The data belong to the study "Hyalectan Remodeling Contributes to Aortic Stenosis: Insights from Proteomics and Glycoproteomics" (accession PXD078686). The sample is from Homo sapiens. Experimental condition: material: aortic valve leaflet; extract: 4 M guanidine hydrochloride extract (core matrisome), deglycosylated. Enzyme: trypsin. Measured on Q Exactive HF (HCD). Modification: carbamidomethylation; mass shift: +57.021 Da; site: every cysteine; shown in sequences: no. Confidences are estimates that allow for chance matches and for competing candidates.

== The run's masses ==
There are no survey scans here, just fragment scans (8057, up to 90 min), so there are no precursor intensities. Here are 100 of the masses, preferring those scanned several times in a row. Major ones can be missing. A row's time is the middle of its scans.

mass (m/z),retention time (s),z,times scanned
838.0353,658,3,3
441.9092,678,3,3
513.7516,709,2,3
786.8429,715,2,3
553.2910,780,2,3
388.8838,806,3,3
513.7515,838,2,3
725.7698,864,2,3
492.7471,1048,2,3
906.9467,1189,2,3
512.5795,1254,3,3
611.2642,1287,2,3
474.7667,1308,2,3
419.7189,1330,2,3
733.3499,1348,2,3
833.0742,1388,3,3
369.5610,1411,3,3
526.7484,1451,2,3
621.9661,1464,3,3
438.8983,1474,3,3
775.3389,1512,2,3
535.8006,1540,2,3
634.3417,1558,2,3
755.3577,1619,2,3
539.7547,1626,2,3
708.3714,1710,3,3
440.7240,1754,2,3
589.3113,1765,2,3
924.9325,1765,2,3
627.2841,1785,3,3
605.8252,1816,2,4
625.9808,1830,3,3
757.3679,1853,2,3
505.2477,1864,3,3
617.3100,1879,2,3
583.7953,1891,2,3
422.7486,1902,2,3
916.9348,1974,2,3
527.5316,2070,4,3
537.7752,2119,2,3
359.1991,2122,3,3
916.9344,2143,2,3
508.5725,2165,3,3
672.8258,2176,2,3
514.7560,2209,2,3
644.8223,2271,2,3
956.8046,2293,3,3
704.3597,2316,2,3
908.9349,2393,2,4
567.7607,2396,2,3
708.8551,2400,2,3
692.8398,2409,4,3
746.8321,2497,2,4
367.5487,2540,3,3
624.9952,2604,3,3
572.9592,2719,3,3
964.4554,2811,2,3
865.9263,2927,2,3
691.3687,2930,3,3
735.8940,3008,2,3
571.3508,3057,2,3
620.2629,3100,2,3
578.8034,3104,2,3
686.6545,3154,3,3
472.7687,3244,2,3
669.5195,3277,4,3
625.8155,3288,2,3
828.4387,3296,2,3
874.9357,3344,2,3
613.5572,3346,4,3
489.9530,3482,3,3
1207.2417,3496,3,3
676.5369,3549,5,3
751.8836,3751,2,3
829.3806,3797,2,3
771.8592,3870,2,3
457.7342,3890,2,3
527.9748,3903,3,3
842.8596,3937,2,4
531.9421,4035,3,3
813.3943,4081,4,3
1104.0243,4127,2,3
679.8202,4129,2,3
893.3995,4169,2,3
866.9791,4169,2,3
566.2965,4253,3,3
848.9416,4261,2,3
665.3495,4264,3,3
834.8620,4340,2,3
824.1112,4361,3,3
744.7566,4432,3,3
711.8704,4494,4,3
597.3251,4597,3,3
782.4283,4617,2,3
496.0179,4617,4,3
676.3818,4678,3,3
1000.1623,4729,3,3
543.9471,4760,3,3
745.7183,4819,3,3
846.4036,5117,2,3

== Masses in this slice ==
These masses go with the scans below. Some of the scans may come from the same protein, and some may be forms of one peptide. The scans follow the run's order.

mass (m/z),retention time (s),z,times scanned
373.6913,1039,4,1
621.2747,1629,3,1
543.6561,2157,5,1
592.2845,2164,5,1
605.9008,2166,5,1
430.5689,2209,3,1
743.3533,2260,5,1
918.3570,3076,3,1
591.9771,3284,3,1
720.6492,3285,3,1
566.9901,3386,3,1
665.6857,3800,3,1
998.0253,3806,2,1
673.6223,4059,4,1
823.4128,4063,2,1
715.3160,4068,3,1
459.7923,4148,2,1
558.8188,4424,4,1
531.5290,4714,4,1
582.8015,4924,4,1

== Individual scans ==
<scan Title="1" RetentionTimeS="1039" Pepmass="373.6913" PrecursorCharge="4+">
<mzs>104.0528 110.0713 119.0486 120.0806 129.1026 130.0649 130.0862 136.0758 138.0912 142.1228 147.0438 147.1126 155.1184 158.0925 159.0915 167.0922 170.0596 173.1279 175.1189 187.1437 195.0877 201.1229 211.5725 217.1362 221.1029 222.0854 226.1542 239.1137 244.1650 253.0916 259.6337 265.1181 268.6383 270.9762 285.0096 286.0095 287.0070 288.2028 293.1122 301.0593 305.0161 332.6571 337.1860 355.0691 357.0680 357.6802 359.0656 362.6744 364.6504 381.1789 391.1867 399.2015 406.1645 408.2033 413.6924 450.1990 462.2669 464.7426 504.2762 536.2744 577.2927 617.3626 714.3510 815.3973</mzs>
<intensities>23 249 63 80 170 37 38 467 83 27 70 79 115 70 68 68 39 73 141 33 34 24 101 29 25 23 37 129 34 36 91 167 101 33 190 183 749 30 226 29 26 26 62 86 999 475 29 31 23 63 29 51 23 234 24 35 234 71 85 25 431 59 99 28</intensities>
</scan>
Proposed sequence: YEASILTHDSSIR
How sure: confident
Source protein: Fibrinogen gamma chain (FGG, P02679)
Fragment assignments: 357.6802: y6++, 136.0758: imm. Y, 577.2927: y5+, 110.0713: imm. H, 462.2669: y4+, 408.2033: y7++, 293.1122: b2+, 265.1181: a2+, 175.1189: y1+, 714.3510: y6+, 464.7426: y8++, 158.0925: y1-NH3+, 399.2015: y7-H2O++, 288.2028: y2+, 815.3973: y7+

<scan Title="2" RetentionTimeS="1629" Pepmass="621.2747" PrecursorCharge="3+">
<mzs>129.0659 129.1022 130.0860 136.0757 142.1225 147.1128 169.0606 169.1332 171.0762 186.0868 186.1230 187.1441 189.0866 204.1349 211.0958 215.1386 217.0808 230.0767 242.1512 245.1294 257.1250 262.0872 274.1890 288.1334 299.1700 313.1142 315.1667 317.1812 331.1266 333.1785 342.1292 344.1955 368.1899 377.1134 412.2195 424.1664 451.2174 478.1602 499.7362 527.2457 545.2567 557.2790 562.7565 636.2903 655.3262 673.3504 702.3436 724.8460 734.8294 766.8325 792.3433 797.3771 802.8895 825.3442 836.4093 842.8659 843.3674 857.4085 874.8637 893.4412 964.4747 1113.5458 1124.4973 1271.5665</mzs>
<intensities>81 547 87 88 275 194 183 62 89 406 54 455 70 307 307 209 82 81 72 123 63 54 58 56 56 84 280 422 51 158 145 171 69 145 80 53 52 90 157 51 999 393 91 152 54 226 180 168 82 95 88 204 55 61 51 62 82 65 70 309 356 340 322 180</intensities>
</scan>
Proposed sequence: ITDNM[Oxidation]FCAGYKPDEGK
How sure: confident
Source protein: Prothrombin (F2, P00734)
Fragment assignments: 545.2567: y5+, 129.1022: y1-H2O+, 187.1441: a2+, 964.4747: y9+, 1124.4973: y10+, 893.4412: y8+, 204.1349: y2+, 315.1667: y3-H2O+, 673.3504: y6+, 215.1386: b2+, 147.1128: y1+, 1271.5665: y11+, 333.1785: y3+, 636.2903: y11++, 377.1134: int(DNM[Oxidation]), 342.1292: int(PDE), 766.8325: y13++, 562.7565: y10++, 478.1602: int(TDNM[Oxidation]), 136.0757: imm. Y, 130.0860: y1-NH3+, 313.1142: int(TDN-H2O), 843.3674: y15-CH4SO++ 13C, 217.0808: int(TD), 734.8294: y13-CH4SO++, 129.0659: int(AG), 230.0767: int(DN), 874.8637: y15++, 189.0866: int(TD-CO), 842.8659: y15-CH4SO++, 262.0872: int(NM[Oxidation]), 186.1230: y2-H2O+, 331.1266: int(TDN), 836.4093: y7+, 527.2457: y5-H2O+

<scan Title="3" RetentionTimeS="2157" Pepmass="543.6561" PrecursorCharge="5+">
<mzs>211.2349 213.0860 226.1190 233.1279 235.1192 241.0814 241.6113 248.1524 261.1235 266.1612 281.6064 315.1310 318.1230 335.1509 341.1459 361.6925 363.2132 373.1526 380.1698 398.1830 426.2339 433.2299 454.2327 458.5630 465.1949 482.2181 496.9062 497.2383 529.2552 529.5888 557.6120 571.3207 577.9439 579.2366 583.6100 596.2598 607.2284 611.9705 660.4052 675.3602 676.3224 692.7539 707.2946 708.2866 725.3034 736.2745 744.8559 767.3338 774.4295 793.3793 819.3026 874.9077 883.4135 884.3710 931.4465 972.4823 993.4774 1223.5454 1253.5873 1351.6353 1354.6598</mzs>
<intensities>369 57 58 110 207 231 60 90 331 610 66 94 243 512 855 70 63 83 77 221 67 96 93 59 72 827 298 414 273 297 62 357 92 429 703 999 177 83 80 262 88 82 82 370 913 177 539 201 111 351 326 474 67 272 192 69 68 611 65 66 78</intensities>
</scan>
Proposed sequence: YPHKPEIN[Deamidated]STTHPGADLQENFCR selected as M+2
How sure: tentative
Next best: YPHKPEINSTTHPGADLQENFCR selected as M+3 (doubtful); YPHKPEINSTTHPGADLQ[Deamidated]ENFCR selected as M+2 (doubtful)
A deamidated peptide is hard to tell from a heavier isotope of the unmodified one.
Source protein: Prothrombin (F2, P00734)
Fragment assignments for the leading candidate: 596.2598: y4+, 725.3034: y5+, 341.1459: int(PGAD), 482.2181: y3+, 335.1509: y2+, 579.2366: y4-NH3+, 708.2866: y5-NH3+, 793.3793: b21+++, 261.1235: b2+, 318.1230: y2-NH3+, 398.1830: b3+, 233.1279: a2+, 433.2299: b7++, 454.2327: int(PGADL), 707.2946: y5-H2O+, 380.1698: b3-H2O+, 465.1949: y3-NH3+, 363.2132: int(PHK), 241.6113: y3++, 226.1190: int(PGA)

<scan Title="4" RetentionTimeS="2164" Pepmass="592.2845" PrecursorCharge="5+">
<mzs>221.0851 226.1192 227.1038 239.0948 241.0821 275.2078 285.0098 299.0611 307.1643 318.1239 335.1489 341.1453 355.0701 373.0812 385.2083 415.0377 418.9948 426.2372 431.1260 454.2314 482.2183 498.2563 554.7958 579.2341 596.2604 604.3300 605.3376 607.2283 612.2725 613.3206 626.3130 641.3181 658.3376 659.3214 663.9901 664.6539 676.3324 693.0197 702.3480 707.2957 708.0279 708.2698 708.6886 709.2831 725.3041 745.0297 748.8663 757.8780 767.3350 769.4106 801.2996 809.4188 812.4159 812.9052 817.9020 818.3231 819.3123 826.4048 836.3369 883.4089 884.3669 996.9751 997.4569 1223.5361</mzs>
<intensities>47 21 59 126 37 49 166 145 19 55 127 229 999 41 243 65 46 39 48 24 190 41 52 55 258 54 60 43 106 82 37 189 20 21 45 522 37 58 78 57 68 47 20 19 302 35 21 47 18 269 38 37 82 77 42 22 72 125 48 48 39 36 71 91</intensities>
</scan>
Proposed sequence: SRYPHKPEINSTTHPGADLQENFCR selected as M+3
How sure: tentative
Next best: SRYPHKPEIN[Deamidated]STTHPGADLQENFCR selected as M+2 (doubtful); SRYPHKPEINSTTHPGADLQ[Deamidated]ENFCR selected as M+2 (doubtful)
A deamidated peptide is hard to tell from a heavier isotope of the unmodified one.
Source protein: Prothrombin (F2, P00734)
Fragment assignments for the leading candidate: 725.3041: y5+, 769.4106: b6+, 596.2604: y4+, 385.2083: b6++, 341.1453: int(PGAD), 482.2183: y3+, 641.3181: b5+, 335.1489: y2+, 613.3206: a5+, 707.2957: y5-H2O+, 318.1239: y2-NH3+, 579.2341: y4-NH3+, 554.7958: b9++, 836.3369: y6-NH3+, 708.2698: y5-NH3+, 498.2563: b8++, 454.2314: int(PEIN), 226.1192: int(PGA)

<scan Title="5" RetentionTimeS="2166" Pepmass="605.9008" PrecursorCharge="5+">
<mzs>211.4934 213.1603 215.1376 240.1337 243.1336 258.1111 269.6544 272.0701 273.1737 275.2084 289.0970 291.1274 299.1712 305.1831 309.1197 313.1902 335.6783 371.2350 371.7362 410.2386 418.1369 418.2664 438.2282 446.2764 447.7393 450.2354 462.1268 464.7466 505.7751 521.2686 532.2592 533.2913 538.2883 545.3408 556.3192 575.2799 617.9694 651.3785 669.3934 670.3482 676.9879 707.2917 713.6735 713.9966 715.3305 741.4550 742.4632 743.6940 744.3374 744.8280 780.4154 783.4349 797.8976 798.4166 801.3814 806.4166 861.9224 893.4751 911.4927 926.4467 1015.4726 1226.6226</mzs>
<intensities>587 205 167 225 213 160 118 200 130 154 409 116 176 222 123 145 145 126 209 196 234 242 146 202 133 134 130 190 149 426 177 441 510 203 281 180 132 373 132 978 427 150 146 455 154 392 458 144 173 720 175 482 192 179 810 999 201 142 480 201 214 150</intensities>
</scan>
Proposed sequence: EKVAQLEAQCQEPCKDTVQIHDITGK
How sure: fairly confident
Source protein: Fibrinogen gamma chain (FGG, P02679)
Fragment assignments: 806.4166: y14++, 670.3482: y6+, 538.2883: b5-H2O+, 783.4349: y7+, 911.4927: y8+, 533.2913: y5+, 676.9879: y17+++, 289.0970: int(QC), 651.3785: b6-H2O+, 418.2664: y4+, 418.1369: int(CQE), 240.1337: b2-H2O+, 305.1831: y3+, 243.1336: int(LE), 926.4467: y16-NH3++, 861.9224: y15-H2O++, 410.2386: b4-H2O+, 797.8976: y14-NH3++, 299.1712: int(VAQ), 780.4154: b7-H2O+, 215.1376: int(IT), 1226.6226: y11+, 335.6783: y6++, 893.4751: y8-H2O+, 447.7393: y8-NH3++, 669.3934: b6+, 269.6544: b5-H2O++

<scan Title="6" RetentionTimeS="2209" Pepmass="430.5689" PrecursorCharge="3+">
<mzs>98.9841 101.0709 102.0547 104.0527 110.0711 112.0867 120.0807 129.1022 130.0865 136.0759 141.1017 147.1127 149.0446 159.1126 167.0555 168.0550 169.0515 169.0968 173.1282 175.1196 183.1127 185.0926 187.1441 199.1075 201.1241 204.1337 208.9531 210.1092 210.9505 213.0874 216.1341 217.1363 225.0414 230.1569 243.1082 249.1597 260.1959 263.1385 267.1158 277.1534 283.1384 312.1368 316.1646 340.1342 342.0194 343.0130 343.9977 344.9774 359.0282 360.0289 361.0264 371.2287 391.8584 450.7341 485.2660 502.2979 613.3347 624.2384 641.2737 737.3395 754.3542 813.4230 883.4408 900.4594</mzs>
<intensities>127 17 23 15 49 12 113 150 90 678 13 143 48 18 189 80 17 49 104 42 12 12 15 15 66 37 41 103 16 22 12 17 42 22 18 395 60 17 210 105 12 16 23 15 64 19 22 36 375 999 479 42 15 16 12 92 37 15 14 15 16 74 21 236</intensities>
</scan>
Proposed sequence: YIIELNHM[Oxidation]IK
How sure: fairly confident
Source protein: Protein yippee-like 3 (YPEL3, P61236)
Fragment assignments: 136.0759: imm. Y, 249.1597: a2+, 900.4594: y7+, 129.1022: y1-H2O+, 147.1127: y1+, 277.1534: b2+, 130.0865: y1-NH3+, 260.1959: y2+, 110.0711: imm. H, 102.0547: imm. E, 883.4408: y7-NH3+, 450.7341: y7++, 104.0527: imm. M

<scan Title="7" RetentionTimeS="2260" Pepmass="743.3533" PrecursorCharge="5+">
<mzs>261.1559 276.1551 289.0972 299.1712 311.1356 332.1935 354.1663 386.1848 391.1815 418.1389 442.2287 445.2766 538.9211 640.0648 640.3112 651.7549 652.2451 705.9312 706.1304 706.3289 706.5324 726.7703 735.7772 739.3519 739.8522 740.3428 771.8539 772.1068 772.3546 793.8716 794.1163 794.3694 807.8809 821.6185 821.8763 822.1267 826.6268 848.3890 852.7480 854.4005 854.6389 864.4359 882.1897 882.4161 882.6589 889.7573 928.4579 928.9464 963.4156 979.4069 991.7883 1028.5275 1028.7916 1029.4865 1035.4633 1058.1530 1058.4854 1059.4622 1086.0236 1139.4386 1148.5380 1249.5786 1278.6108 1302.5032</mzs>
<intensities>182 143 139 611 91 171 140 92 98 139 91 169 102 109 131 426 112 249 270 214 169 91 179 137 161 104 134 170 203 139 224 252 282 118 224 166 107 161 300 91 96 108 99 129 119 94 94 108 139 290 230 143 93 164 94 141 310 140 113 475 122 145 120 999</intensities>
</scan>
Proposed sequence: VAQLEAQCQEPCKDTVQIHDITGKDCQDIANK
How sure: confident
Source protein: Fibrinogen gamma chain (FGG, P02679)
Fragment assignments: 299.1712: b3+, 1058.4854: y27+++ 13C, 852.7480: y22+++, 807.8809: y14++, 991.7883: y25+++, 772.3546: b13++ 13C, 261.1559: y2+, 332.1935: y3+, 445.2766: y4+, 848.3890: y7+, 739.8522: y13++ 13C, 1249.5786: y11+, 1058.1530: y27+++, 963.4156: y8+, 418.1389: int(CQE), 739.3519: y13++, 771.8539: b13++, 882.4161: b8-H2O+, 1148.5380: y10+, 1278.6108: y22++, 1086.0236: y19++, 538.9211: y14+++, 928.4579: y16++, 386.1848: int(PCK), 442.2287: int(AQLE)

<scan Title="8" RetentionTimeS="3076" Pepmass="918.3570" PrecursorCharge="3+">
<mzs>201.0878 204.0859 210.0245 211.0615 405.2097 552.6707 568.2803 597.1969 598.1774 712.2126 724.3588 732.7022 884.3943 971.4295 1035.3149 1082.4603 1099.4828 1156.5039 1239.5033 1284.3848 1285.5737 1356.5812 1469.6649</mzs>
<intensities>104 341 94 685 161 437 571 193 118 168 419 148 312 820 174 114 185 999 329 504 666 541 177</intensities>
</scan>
Proposed sequence: EPGCGCCMTCALAEGQSCGVYTER
How sure: fairly confident
Source protein: Insulin-like growth factor-binding protein 5 (IGFBP5, P24593)
Fragment assignments: 1156.5039: y10+, 971.4295: y8+, 568.2803: y4+, 1356.5812: y12+, 1284.3848: b11+, 724.3588: y6+, 884.3943: y7+, 1099.4828: y9+, 1469.6649: y13+, 1035.3149: b9-H2O+, 405.2097: y3+, 1082.4603: y9-NH3+, 201.0878: int(AE)

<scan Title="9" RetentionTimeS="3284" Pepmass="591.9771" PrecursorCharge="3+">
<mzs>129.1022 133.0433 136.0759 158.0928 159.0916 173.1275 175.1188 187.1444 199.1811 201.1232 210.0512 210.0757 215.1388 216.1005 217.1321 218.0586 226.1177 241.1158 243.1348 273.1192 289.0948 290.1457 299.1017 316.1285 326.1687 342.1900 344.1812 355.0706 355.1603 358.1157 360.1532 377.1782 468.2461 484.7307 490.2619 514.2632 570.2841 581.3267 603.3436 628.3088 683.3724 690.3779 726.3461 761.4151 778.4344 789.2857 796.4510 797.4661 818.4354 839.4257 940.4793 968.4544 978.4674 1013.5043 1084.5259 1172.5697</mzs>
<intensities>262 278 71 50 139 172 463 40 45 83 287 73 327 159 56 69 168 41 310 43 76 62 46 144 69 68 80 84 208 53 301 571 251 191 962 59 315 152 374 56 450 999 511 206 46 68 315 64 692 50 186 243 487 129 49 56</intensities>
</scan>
Proposed sequence: KSPQELLCGASLISDR
How sure: confident
Source protein: Prothrombin (F2, P00734)
Fragment assignments: 690.3779: y6+, 490.2619: y4+, 818.4354: y8+, 377.1782: y3+, 978.4674: y9+, 175.1188: y1+, 683.3724: b6+, 603.3436: y5+, 215.1388: int(EL-CO), 570.2841: b5+, 796.4510: b7+, 243.1348: int(EL), 360.1532: y3-NH3+, 133.0433: imm. C(cam), 468.2461: int(PQEL), 355.1603: int(PQE), 761.4151: y7+, 173.1275: int(SL-CO), 226.1177: int(PQ), 581.3267: int(PQELL), 1013.5043: b9+, 201.1232: int(SL), 289.0948: int(CGA), 218.0586: int(CG), 342.1900: b6++, 290.1457: y2+, 158.0928: y1-NH3+, 273.1192: y2-NH3+

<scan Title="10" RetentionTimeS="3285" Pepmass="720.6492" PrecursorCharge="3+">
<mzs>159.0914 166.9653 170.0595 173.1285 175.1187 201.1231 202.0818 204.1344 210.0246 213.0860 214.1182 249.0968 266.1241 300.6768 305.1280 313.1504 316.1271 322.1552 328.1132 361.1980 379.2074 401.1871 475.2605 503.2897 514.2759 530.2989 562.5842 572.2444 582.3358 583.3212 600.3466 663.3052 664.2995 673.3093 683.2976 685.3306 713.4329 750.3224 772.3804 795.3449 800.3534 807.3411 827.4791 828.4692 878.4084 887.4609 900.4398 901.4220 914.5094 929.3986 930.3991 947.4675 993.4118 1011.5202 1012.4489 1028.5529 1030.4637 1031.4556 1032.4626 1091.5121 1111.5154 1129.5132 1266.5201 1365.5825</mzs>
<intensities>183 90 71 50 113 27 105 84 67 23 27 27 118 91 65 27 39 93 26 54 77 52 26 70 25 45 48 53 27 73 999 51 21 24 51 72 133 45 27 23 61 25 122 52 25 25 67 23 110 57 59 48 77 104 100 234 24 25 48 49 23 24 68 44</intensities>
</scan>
Proposed sequence: WYQM[Oxidation]GIVSWGEGCDRDGK
How sure: fairly confident
Source protein: Prothrombin (F2, P00734)
Fragment assignments: 159.0914: imm. W, 322.1552: a2+, 204.1344: y2+, 993.4118: y9+, 1266.5201: y11+, 683.2976: y12++, 750.3224: y6+, 1365.5825: y12+, 475.2605: y4+, 807.3411: y7+, 795.3449: b6+

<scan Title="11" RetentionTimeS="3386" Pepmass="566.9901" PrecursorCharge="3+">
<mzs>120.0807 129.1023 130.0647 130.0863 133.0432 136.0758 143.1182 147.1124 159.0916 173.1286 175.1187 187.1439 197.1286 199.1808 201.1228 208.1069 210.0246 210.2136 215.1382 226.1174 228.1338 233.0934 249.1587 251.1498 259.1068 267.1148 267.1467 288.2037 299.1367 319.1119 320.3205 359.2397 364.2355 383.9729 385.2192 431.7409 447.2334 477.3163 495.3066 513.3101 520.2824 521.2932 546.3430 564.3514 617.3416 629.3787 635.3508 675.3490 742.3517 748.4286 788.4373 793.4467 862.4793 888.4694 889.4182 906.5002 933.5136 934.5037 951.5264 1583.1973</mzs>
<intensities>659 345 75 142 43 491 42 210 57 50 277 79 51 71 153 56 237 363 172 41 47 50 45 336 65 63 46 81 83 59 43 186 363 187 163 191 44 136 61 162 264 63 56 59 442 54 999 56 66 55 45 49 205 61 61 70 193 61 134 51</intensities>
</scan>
Proposed sequence: IHLISTQSAIP[Oxidation]YALR
How sure: leaning
Source protein: Fibrinogen gamma chain (FGG, P02679), if the peptide is right
Fragment assignments: 635.3508: y5+, 136.0758: imm. Y, 364.2355: b3+, 251.1498: b2+, 175.1187: y1+, 862.4793: b8-H2O+, 933.5136: b9-H2O+, 431.7409: b8-H2O++, 359.2397: y3+, 201.1228: int(IS), 477.3163: b4+, 951.5264: b9+, 288.2037: y2+, 906.5002: y8+, 934.5037: b9-NH3+, 564.3514: b5+, 546.3430: b5-H2O+, 748.4286: y6+, 173.1286: int(IS-CO), 793.4467: b7+

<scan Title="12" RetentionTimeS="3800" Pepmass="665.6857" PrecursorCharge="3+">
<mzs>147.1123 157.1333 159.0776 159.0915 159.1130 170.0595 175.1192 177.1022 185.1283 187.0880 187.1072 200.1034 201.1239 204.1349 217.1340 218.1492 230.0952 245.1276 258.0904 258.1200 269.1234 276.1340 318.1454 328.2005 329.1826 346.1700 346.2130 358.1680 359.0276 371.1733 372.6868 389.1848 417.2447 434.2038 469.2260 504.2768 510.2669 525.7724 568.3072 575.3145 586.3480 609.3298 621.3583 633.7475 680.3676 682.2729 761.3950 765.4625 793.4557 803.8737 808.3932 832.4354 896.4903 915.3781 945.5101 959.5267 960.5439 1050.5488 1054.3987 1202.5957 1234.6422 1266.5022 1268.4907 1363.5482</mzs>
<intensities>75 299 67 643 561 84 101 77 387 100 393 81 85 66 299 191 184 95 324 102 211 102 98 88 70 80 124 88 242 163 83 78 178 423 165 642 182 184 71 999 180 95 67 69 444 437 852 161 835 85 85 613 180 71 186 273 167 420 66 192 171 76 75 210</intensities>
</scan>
Proposed sequence: LAVTTHGLPCLAWASAQAK
How sure: confident
Source protein: Prothrombin (F2, P00734)
Fragment assignments: 575.3145: y6+, 761.3950: y7+, 793.4557: b8+, 159.0915: imm. W, 504.2768: y5+, 832.4354: y8+, 680.3676: b7+, 1050.5488: b10+, 185.1283: b2+, 258.0904: int(PC), 157.1333: a2+, 1202.5957: y11+, 218.1492: y2+, 945.5101: y9+, 230.0952: int(PC-CO), 525.7724: b10++, 417.2447: y4+, 371.1733: int(LPC), 765.4625: a8+, 201.1239: y2-NH3+, 372.6868: y7-NH3++, 200.1034: int(AQ), 147.1123: y1+, 329.1826: y3-NH3+, 159.0776: int(AS)

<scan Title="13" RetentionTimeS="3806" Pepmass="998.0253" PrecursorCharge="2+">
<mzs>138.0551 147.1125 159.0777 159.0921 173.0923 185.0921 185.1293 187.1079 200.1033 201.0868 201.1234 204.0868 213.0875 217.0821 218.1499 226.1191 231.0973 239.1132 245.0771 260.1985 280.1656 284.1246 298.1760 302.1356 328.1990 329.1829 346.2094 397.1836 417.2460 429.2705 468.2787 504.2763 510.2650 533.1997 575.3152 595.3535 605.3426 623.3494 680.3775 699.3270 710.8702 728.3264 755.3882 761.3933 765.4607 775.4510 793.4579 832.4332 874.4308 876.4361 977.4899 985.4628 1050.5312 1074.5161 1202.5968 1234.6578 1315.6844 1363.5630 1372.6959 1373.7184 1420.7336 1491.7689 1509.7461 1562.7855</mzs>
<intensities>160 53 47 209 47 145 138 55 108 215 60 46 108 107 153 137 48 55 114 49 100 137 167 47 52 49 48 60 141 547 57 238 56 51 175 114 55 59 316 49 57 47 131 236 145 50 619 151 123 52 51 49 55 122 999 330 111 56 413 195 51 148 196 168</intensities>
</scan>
Same neutral mass as scan 12, in a different charge state and at about the same time. The peaks in common include that scan's y1+, y2+, y4+, y5+, y6+, y7+, y8+ and y11+.
Proposed sequence: LAVTTHGLPCLAWASAQAK
How sure: confident
Source protein: Prothrombin (F2, P00734)
Fragment assignments: 1202.5968: y11+, 793.4579: b8+, 1372.6959: y13+, 1234.6578: b12+, 680.3775: b7+, 504.2763: y5+, 761.3933: y7+, 159.0921: imm. W, 1509.7461: y14+, 575.3152: y6+, 218.1499: y2+, 832.4332: y8+, 1491.7689: b14+, 765.4607: a8+, 417.2460: y4+, 185.1293: b2+, 755.3882: y14++, 595.3535: a6+, 1315.6844: y12+, 200.1033: int(AQ), 201.1234: y2-NH3+, 397.1836: int(TTHG), 623.3494: b6+, 710.8702: b13++, 468.2787: b5-H2O+, 605.3426: b6-H2O+, 1050.5312: b10+, 239.1132: int(TH), 147.1125: y1+, 328.1990: y3-H2O+, 1420.7336: b13+, 775.4510: b8-H2O+, 329.1829: y3-NH3+, 699.3270: int(PCLAWA), 346.2094: y3+, 159.0777: int(AS)

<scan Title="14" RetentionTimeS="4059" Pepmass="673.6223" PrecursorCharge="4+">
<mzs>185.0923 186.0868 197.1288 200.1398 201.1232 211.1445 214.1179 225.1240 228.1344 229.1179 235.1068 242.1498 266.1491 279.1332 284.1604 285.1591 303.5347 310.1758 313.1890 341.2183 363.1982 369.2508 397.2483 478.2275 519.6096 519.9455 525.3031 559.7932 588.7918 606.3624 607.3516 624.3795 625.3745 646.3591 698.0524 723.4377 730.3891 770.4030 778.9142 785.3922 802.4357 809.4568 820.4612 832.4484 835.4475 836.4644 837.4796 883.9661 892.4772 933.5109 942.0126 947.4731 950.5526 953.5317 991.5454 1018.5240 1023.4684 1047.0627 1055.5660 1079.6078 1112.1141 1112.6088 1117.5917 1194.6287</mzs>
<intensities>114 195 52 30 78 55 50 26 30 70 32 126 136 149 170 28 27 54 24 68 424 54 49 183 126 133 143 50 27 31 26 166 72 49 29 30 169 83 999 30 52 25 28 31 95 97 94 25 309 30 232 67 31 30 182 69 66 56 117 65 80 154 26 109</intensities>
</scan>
Proposed sequence: GQPSVLQVVNLPIVERPVCKDSTR
How sure: confident
Source protein: Prothrombin (F2, P00734)
Fragment assignments: 778.9142: y13++, 363.1982: y3+, 892.4772: y15++, 942.0126: y16++, 186.0868: b2+, 478.2275: y4+, 991.5454: y17++, 284.1604: int(PSV), 730.3891: y12++, 1112.6088: y19++ 13C, 525.3031: int(PSVLQ), 266.1491: int(PSV-H2O), 519.9455: y13+++ 13C, 242.1498: int(LQ), 519.6096: y13+++, 1055.5660: y18++, 185.0923: int(PS), 835.4475: y14++, 770.4030: y13-NH3++, 1112.1141: y19++, 201.1232: int(VE-CO), 229.1179: int(VE), 341.2183: int(VLQ), 1047.0627: y18-NH3++, 211.1445: int(LP), 197.1288: int(PV), 214.1179: int(VN), 559.7932: y9++, 200.1398: int(QV-CO), 933.5109: y16-NH3++, 228.1344: int(QV), 809.4568: b8+, 883.9661: y15-NH3++, 313.1890: int(VVN)

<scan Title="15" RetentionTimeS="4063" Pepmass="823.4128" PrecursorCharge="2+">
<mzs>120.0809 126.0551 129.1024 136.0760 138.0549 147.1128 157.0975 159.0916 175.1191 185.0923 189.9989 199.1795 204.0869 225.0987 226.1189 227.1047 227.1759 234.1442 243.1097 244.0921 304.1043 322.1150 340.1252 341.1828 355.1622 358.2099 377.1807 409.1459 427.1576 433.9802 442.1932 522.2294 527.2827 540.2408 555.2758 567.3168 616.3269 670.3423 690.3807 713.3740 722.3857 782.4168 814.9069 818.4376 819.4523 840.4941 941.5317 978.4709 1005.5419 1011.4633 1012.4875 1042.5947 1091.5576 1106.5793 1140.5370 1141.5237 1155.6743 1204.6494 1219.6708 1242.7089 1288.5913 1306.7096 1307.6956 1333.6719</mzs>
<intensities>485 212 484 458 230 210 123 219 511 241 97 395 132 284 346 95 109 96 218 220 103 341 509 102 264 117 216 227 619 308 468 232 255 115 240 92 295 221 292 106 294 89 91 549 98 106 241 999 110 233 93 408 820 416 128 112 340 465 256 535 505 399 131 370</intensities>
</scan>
Compared with scan 9, this peptide measures about 128.10 Da lighter. Recurring here: that scan's y1+, y3+, y6+, y8+ and y9+. Shifted by that mass: scan 9's b5+ to 442.1932 (b4+ here), b6+ to 555.2758 (b5+ here).
Proposed sequence: SPQELLCGASLISDR
How sure: confident
Source protein: Prothrombin (F2, P00734)
Fragment assignments: 978.4709: y9+, 1091.5576: y10+, 818.4376: y8+, 175.1191: y1+, 442.1932: b4+, 1204.6494: y11+, 1333.6719: y12+, 690.3807: y6+, 355.1622: int(PQE), 527.2827: a5+, 185.0923: b2+, 555.2758: b5+, 377.1807: y3+, 157.0975: a2+, 814.9069: precursor-NH3++
Likely interfering peptide: DSHSLTTNIM[Oxidation]EILR, 2+, precursor 823.41. Ions: 340.1252: b3+, 427.1576: b4+, 540.2408: b5+, 1005.5419: y8+, 1219.6708: y10+, 1306.7096: y11+

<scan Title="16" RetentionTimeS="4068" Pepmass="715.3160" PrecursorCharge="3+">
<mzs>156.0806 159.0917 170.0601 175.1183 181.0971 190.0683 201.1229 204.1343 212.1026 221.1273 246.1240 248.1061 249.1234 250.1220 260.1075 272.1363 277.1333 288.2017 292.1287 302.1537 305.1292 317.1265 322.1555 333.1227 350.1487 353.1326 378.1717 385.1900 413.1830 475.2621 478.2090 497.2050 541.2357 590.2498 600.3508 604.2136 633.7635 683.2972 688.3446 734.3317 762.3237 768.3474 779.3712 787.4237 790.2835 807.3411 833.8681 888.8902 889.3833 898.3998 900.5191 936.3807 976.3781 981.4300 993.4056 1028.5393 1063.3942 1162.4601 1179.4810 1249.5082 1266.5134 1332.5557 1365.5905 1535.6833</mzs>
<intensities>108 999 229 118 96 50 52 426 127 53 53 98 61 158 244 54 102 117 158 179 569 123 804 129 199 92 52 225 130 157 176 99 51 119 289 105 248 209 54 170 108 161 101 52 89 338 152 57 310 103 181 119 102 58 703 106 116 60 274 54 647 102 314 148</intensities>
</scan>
Relative to scan 10, this peptide measures about 16.00 Da lighter. The peaks in common include scan 10's y2+, y4+, y7+, y9+, y11+, y12+ and y12++.
Proposed sequence: WYQMGIVSWGEGCDRDGK
How sure: confident
Source protein: Prothrombin (F2, P00734)
Fragment assignments: 159.0917: imm. W, 322.1555: a2+, 993.4056: y9+, 1266.5134: y11+, 204.1343: y2+, 807.3411: y7+, 1365.5905: y12+, 889.3833: y16-NH3++, 1179.4810: y10+, 633.7635: y11++, 260.1075: int(QM), 683.2972: y12++, 350.1487: b2+, 302.1537: int(MGI), 478.2090: b3+, 768.3474: y14++, 292.1287: int(YQ), 475.2621: y4+, 833.8681: y15++, 1535.6833: y14+, 317.1265: int(QMG), 590.2498: y10++, 936.3807: y8+, 762.3237: b6-NH3+, 976.3781: y9-NH3+, 497.2050: y9++, 1162.4601: y10-NH3+, 888.8902: y16-H2O++, 272.1363: int(DR)

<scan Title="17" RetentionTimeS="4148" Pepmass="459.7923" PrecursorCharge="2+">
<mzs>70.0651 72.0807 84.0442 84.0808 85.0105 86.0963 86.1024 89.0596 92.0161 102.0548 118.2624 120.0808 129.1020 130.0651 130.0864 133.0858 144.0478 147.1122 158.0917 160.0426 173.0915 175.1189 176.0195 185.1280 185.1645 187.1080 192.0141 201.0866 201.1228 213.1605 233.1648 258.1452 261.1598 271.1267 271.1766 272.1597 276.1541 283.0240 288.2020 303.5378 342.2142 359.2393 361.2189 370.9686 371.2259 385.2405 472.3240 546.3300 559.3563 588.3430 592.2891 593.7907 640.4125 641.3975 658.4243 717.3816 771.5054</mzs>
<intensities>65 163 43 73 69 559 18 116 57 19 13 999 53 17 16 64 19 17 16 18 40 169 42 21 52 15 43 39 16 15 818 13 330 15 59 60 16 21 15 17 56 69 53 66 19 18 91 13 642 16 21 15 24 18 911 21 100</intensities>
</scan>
Proposed sequence: FLVSLALR
How sure: confident
Source protein: Apolipoprotein F (APOF, Q13790)
Fragment assignments: 120.0808: imm. F, 658.4243: y6+, 233.1648: a2+, 559.3563: y5+, 86.0963: imm. L/I, 261.1598: b2+, 175.1189: y1+, 72.0807: imm. V, 771.5054: y7+, 472.3240: y4+, 359.2393: y3+, 272.1597: int(SLA), 271.1766: y2-NH3+, 342.2142: b3-H2O+, 185.1645: int(LV-CO), 640.4125: y6-H2O+, 185.1280: int(LA), 371.2259: int(VSLA), 641.3975: y6-NH3+, 201.1228: int(SL), 158.0917: y1-NH3+, 213.1605: int(LV), 187.1080: int(VS), 288.2020: y2+

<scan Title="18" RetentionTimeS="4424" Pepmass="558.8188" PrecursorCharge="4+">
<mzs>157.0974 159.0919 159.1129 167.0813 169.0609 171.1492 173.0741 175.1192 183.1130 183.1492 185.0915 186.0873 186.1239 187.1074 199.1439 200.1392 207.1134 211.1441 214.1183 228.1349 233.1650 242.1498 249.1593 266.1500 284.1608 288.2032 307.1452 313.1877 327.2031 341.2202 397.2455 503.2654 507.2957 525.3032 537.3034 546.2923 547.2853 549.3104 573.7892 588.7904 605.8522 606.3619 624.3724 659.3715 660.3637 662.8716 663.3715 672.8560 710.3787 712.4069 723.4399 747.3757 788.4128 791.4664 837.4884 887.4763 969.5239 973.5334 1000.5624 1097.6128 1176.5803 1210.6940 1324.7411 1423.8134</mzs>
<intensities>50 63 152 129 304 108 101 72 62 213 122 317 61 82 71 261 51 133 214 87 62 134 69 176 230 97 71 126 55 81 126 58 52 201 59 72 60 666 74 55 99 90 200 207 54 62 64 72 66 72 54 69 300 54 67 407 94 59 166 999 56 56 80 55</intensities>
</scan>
Against scan 14, the neutral mass is about 459.21 Da lighter. Recurring here: that scan's b2+. Moved by the same mass, divided by the ion's charge: that scan's y13++ to 549.3104 (y9++ here), y14++ to 605.8522 (y10++ here), y15++ to 662.8716 (y11++ here), y16++ to 712.4069 (y12++ here).
Proposed sequence: GQPSVLQVVNLPIVERPVCK
How sure: confident
Source protein: Prothrombin (F2, P00734)
Fragment assignments: 1097.6128: y9+, 549.3104: y9++, 887.4763: y7+, 186.0873: b2+, 169.0609: b2-NH3+, 788.4128: y6+, 200.1392: int(QV-CO), 284.1608: int(PSV), 214.1183: int(VN), 183.1492: int(LP-CO), 659.3715: y5+, 525.3032: int(PSVLQ), 624.3724: int(PSVLQV), 266.1500: int(PSV-H2O), 1000.5624: y8+, 159.1129: int(SV-CO), 242.1498: int(LQ), 211.1441: int(LP), 167.0813: int(PS-H2O), 397.2455: int(PSVL), 313.1877: int(VVN), 185.0915: int(PS), 171.1492: int(VV-CO), 605.8522: y10++, 228.1349: int(QV), 187.1074: int(SV), 341.2202: int(VLQ), 1324.7411: y11+, 712.4069: y12++, 199.1439: int(VV), 307.1452: y2+, 710.3787: b7+, 663.3715: y11++ 13C, 662.8716: y11++, 186.1239: int(VN-CO), 503.2654: y4+, 1210.6940: y10+, 1423.8134: y12+, 327.2031: int(QVV), 157.0974: int(PS-CO)

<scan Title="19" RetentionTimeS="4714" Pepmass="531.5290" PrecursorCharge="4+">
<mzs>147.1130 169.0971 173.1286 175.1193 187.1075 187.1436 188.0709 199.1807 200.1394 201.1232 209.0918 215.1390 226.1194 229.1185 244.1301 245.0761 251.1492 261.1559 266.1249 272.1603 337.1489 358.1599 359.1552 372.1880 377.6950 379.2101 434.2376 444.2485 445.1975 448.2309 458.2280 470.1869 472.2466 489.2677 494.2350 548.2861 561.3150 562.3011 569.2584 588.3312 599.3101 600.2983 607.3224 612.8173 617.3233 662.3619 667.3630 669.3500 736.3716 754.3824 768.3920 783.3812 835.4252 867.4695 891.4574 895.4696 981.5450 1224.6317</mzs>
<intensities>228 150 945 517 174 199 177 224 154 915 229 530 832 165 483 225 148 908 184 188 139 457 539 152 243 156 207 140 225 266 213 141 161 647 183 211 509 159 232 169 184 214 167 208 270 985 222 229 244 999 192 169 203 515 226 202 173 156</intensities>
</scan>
Proposed sequence: VDKDLQSLEDILHQVENK
How sure: confident
Source protein: Fibrinogen gamma chain (FGG, P02679)
Fragment assignments: 754.3824: y6+, 261.1559: y2+, 489.2677: y4+, 359.1552: int(DKD), 867.4695: y7+, 244.1301: y2-NH3+, 358.1599: int(LED), 617.3233: y5+, 736.3716: y6-H2O+, 377.6950: y6++, 669.3500: y11++, 147.1130: y1+, 600.2983: y5-NH3+, 458.2280: b4+, 548.2861: y9++, 612.8173: y10++, 434.2376: y7++, 768.3920: b7-H2O+, 599.3101: y5-H2O+, 494.2350: int(HQVE), 187.1075: a2+, 472.2466: y4-NH3+, 379.2101: int(LHQ), 1224.6317: y10+, 372.1880: y3-H2O+

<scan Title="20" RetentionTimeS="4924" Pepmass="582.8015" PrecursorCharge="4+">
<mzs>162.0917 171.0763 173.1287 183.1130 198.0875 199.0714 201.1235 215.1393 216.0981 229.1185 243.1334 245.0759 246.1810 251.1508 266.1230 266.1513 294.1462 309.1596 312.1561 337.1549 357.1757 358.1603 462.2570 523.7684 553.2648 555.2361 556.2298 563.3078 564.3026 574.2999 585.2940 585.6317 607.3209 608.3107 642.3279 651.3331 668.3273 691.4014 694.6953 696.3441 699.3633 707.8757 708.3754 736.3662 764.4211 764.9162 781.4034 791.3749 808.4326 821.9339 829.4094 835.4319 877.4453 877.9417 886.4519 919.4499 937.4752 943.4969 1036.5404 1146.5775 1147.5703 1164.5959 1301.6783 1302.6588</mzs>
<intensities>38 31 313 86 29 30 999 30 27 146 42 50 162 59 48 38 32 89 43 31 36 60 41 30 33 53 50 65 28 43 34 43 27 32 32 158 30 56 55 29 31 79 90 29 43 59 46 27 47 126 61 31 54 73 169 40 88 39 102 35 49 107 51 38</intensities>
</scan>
Proposed sequence: DLQSLEDILHQVEN[Deamidated]KTSEVK selected as M+2
How sure: tentative
Next best: DLQSLEDILHQVENKTSEVK selected as M+3 (doubtful); DLQSLEDILHQ[Deamidated]VENKTSEVK selected as M+2 (doubtful)
A deamidated peptide is hard to tell from a heavier isotope of the unmodified one.
Source protein: Fibrinogen gamma chain (FGG, P02679)
Fragment assignments for the leading candidate: 201.1235: a2+, 246.1810: y2+, 651.3331: b17+++, 229.1185: b2+, 1164.5959: b10+, 563.3078: y5+, 358.1603: int(LED), 691.4014: y6+, 1147.5703: b10-NH3+, 462.2570: y4+, 357.1757: b3+, 1146.5775: b10-H2O+, 668.3273: b6-H2O+

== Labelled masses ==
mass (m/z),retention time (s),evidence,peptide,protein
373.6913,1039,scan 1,YEASILTHDSSIR,FGG
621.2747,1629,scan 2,ITDNM[Oxidation]FCAGYKPDEGK,F2
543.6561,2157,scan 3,YPHKPEIN[Deamidated]STTHPGADLQENFCR selected as M+2 (uncertain),F2
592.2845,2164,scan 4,SRYPHKPEINSTTHPGADLQENFCR selected as M+3 (uncertain),F2
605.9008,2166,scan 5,EKVAQLEAQCQEPCKDTVQIHDITGK,FGG
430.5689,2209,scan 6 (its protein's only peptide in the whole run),YIIELNHM[Oxidation]IK,YPEL3 (rests on one peptide)
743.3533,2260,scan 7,VAQLEAQCQEPCKDTVQIHDITGKDCQDIANK,FGG
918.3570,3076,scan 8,EPGCGCCMTCALAEGQSCGVYTER,IGFBP5
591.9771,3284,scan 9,KSPQELLCGASLISDR,F2
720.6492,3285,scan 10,WYQM[Oxidation]GIVSWGEGCDRDGK,F2
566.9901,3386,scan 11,IHLISTQSAIP[Oxidation]YALR (uncertain),"FGG, if the peptide is right"
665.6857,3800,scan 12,LAVTTHGLPCLAWASAQAK,F2
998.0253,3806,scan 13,LAVTTHGLPCLAWASAQAK,F2
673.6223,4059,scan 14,GQPSVLQVVNLPIVERPVCKDSTR,F2
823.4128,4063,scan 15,SPQELLCGASLISDR,F2
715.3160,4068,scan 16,WYQMGIVSWGEGCDRDGK,F2
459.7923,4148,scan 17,FLVSLALR,APOF
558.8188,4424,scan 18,GQPSVLQVVNLPIVERPVCK,F2
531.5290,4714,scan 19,VDKDLQSLEDILHQVENK,FGG
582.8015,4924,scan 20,DLQSLEDILHQVEN[Deamidated]KTSEVK selected as M+2 (uncertain),FGG

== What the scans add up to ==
- Scans 1, 5, 7, 19 and 20: 5 peptides of Fibrinogen gamma chain (FGG, P02679). These scans cover residues 62-84, 122-134 and 152-185 of its 453 residues. Scan 11 may belong here too.
- Scans 2, 3, 4, 9, 10, 12, 13, 14, 15, 16 and 18: 9 peptides of Prothrombin (F2, P00734). These scans cover residues 134-158, 225-243, 384-399, 518-541, 544-559 and 582-599 of its 622 residues.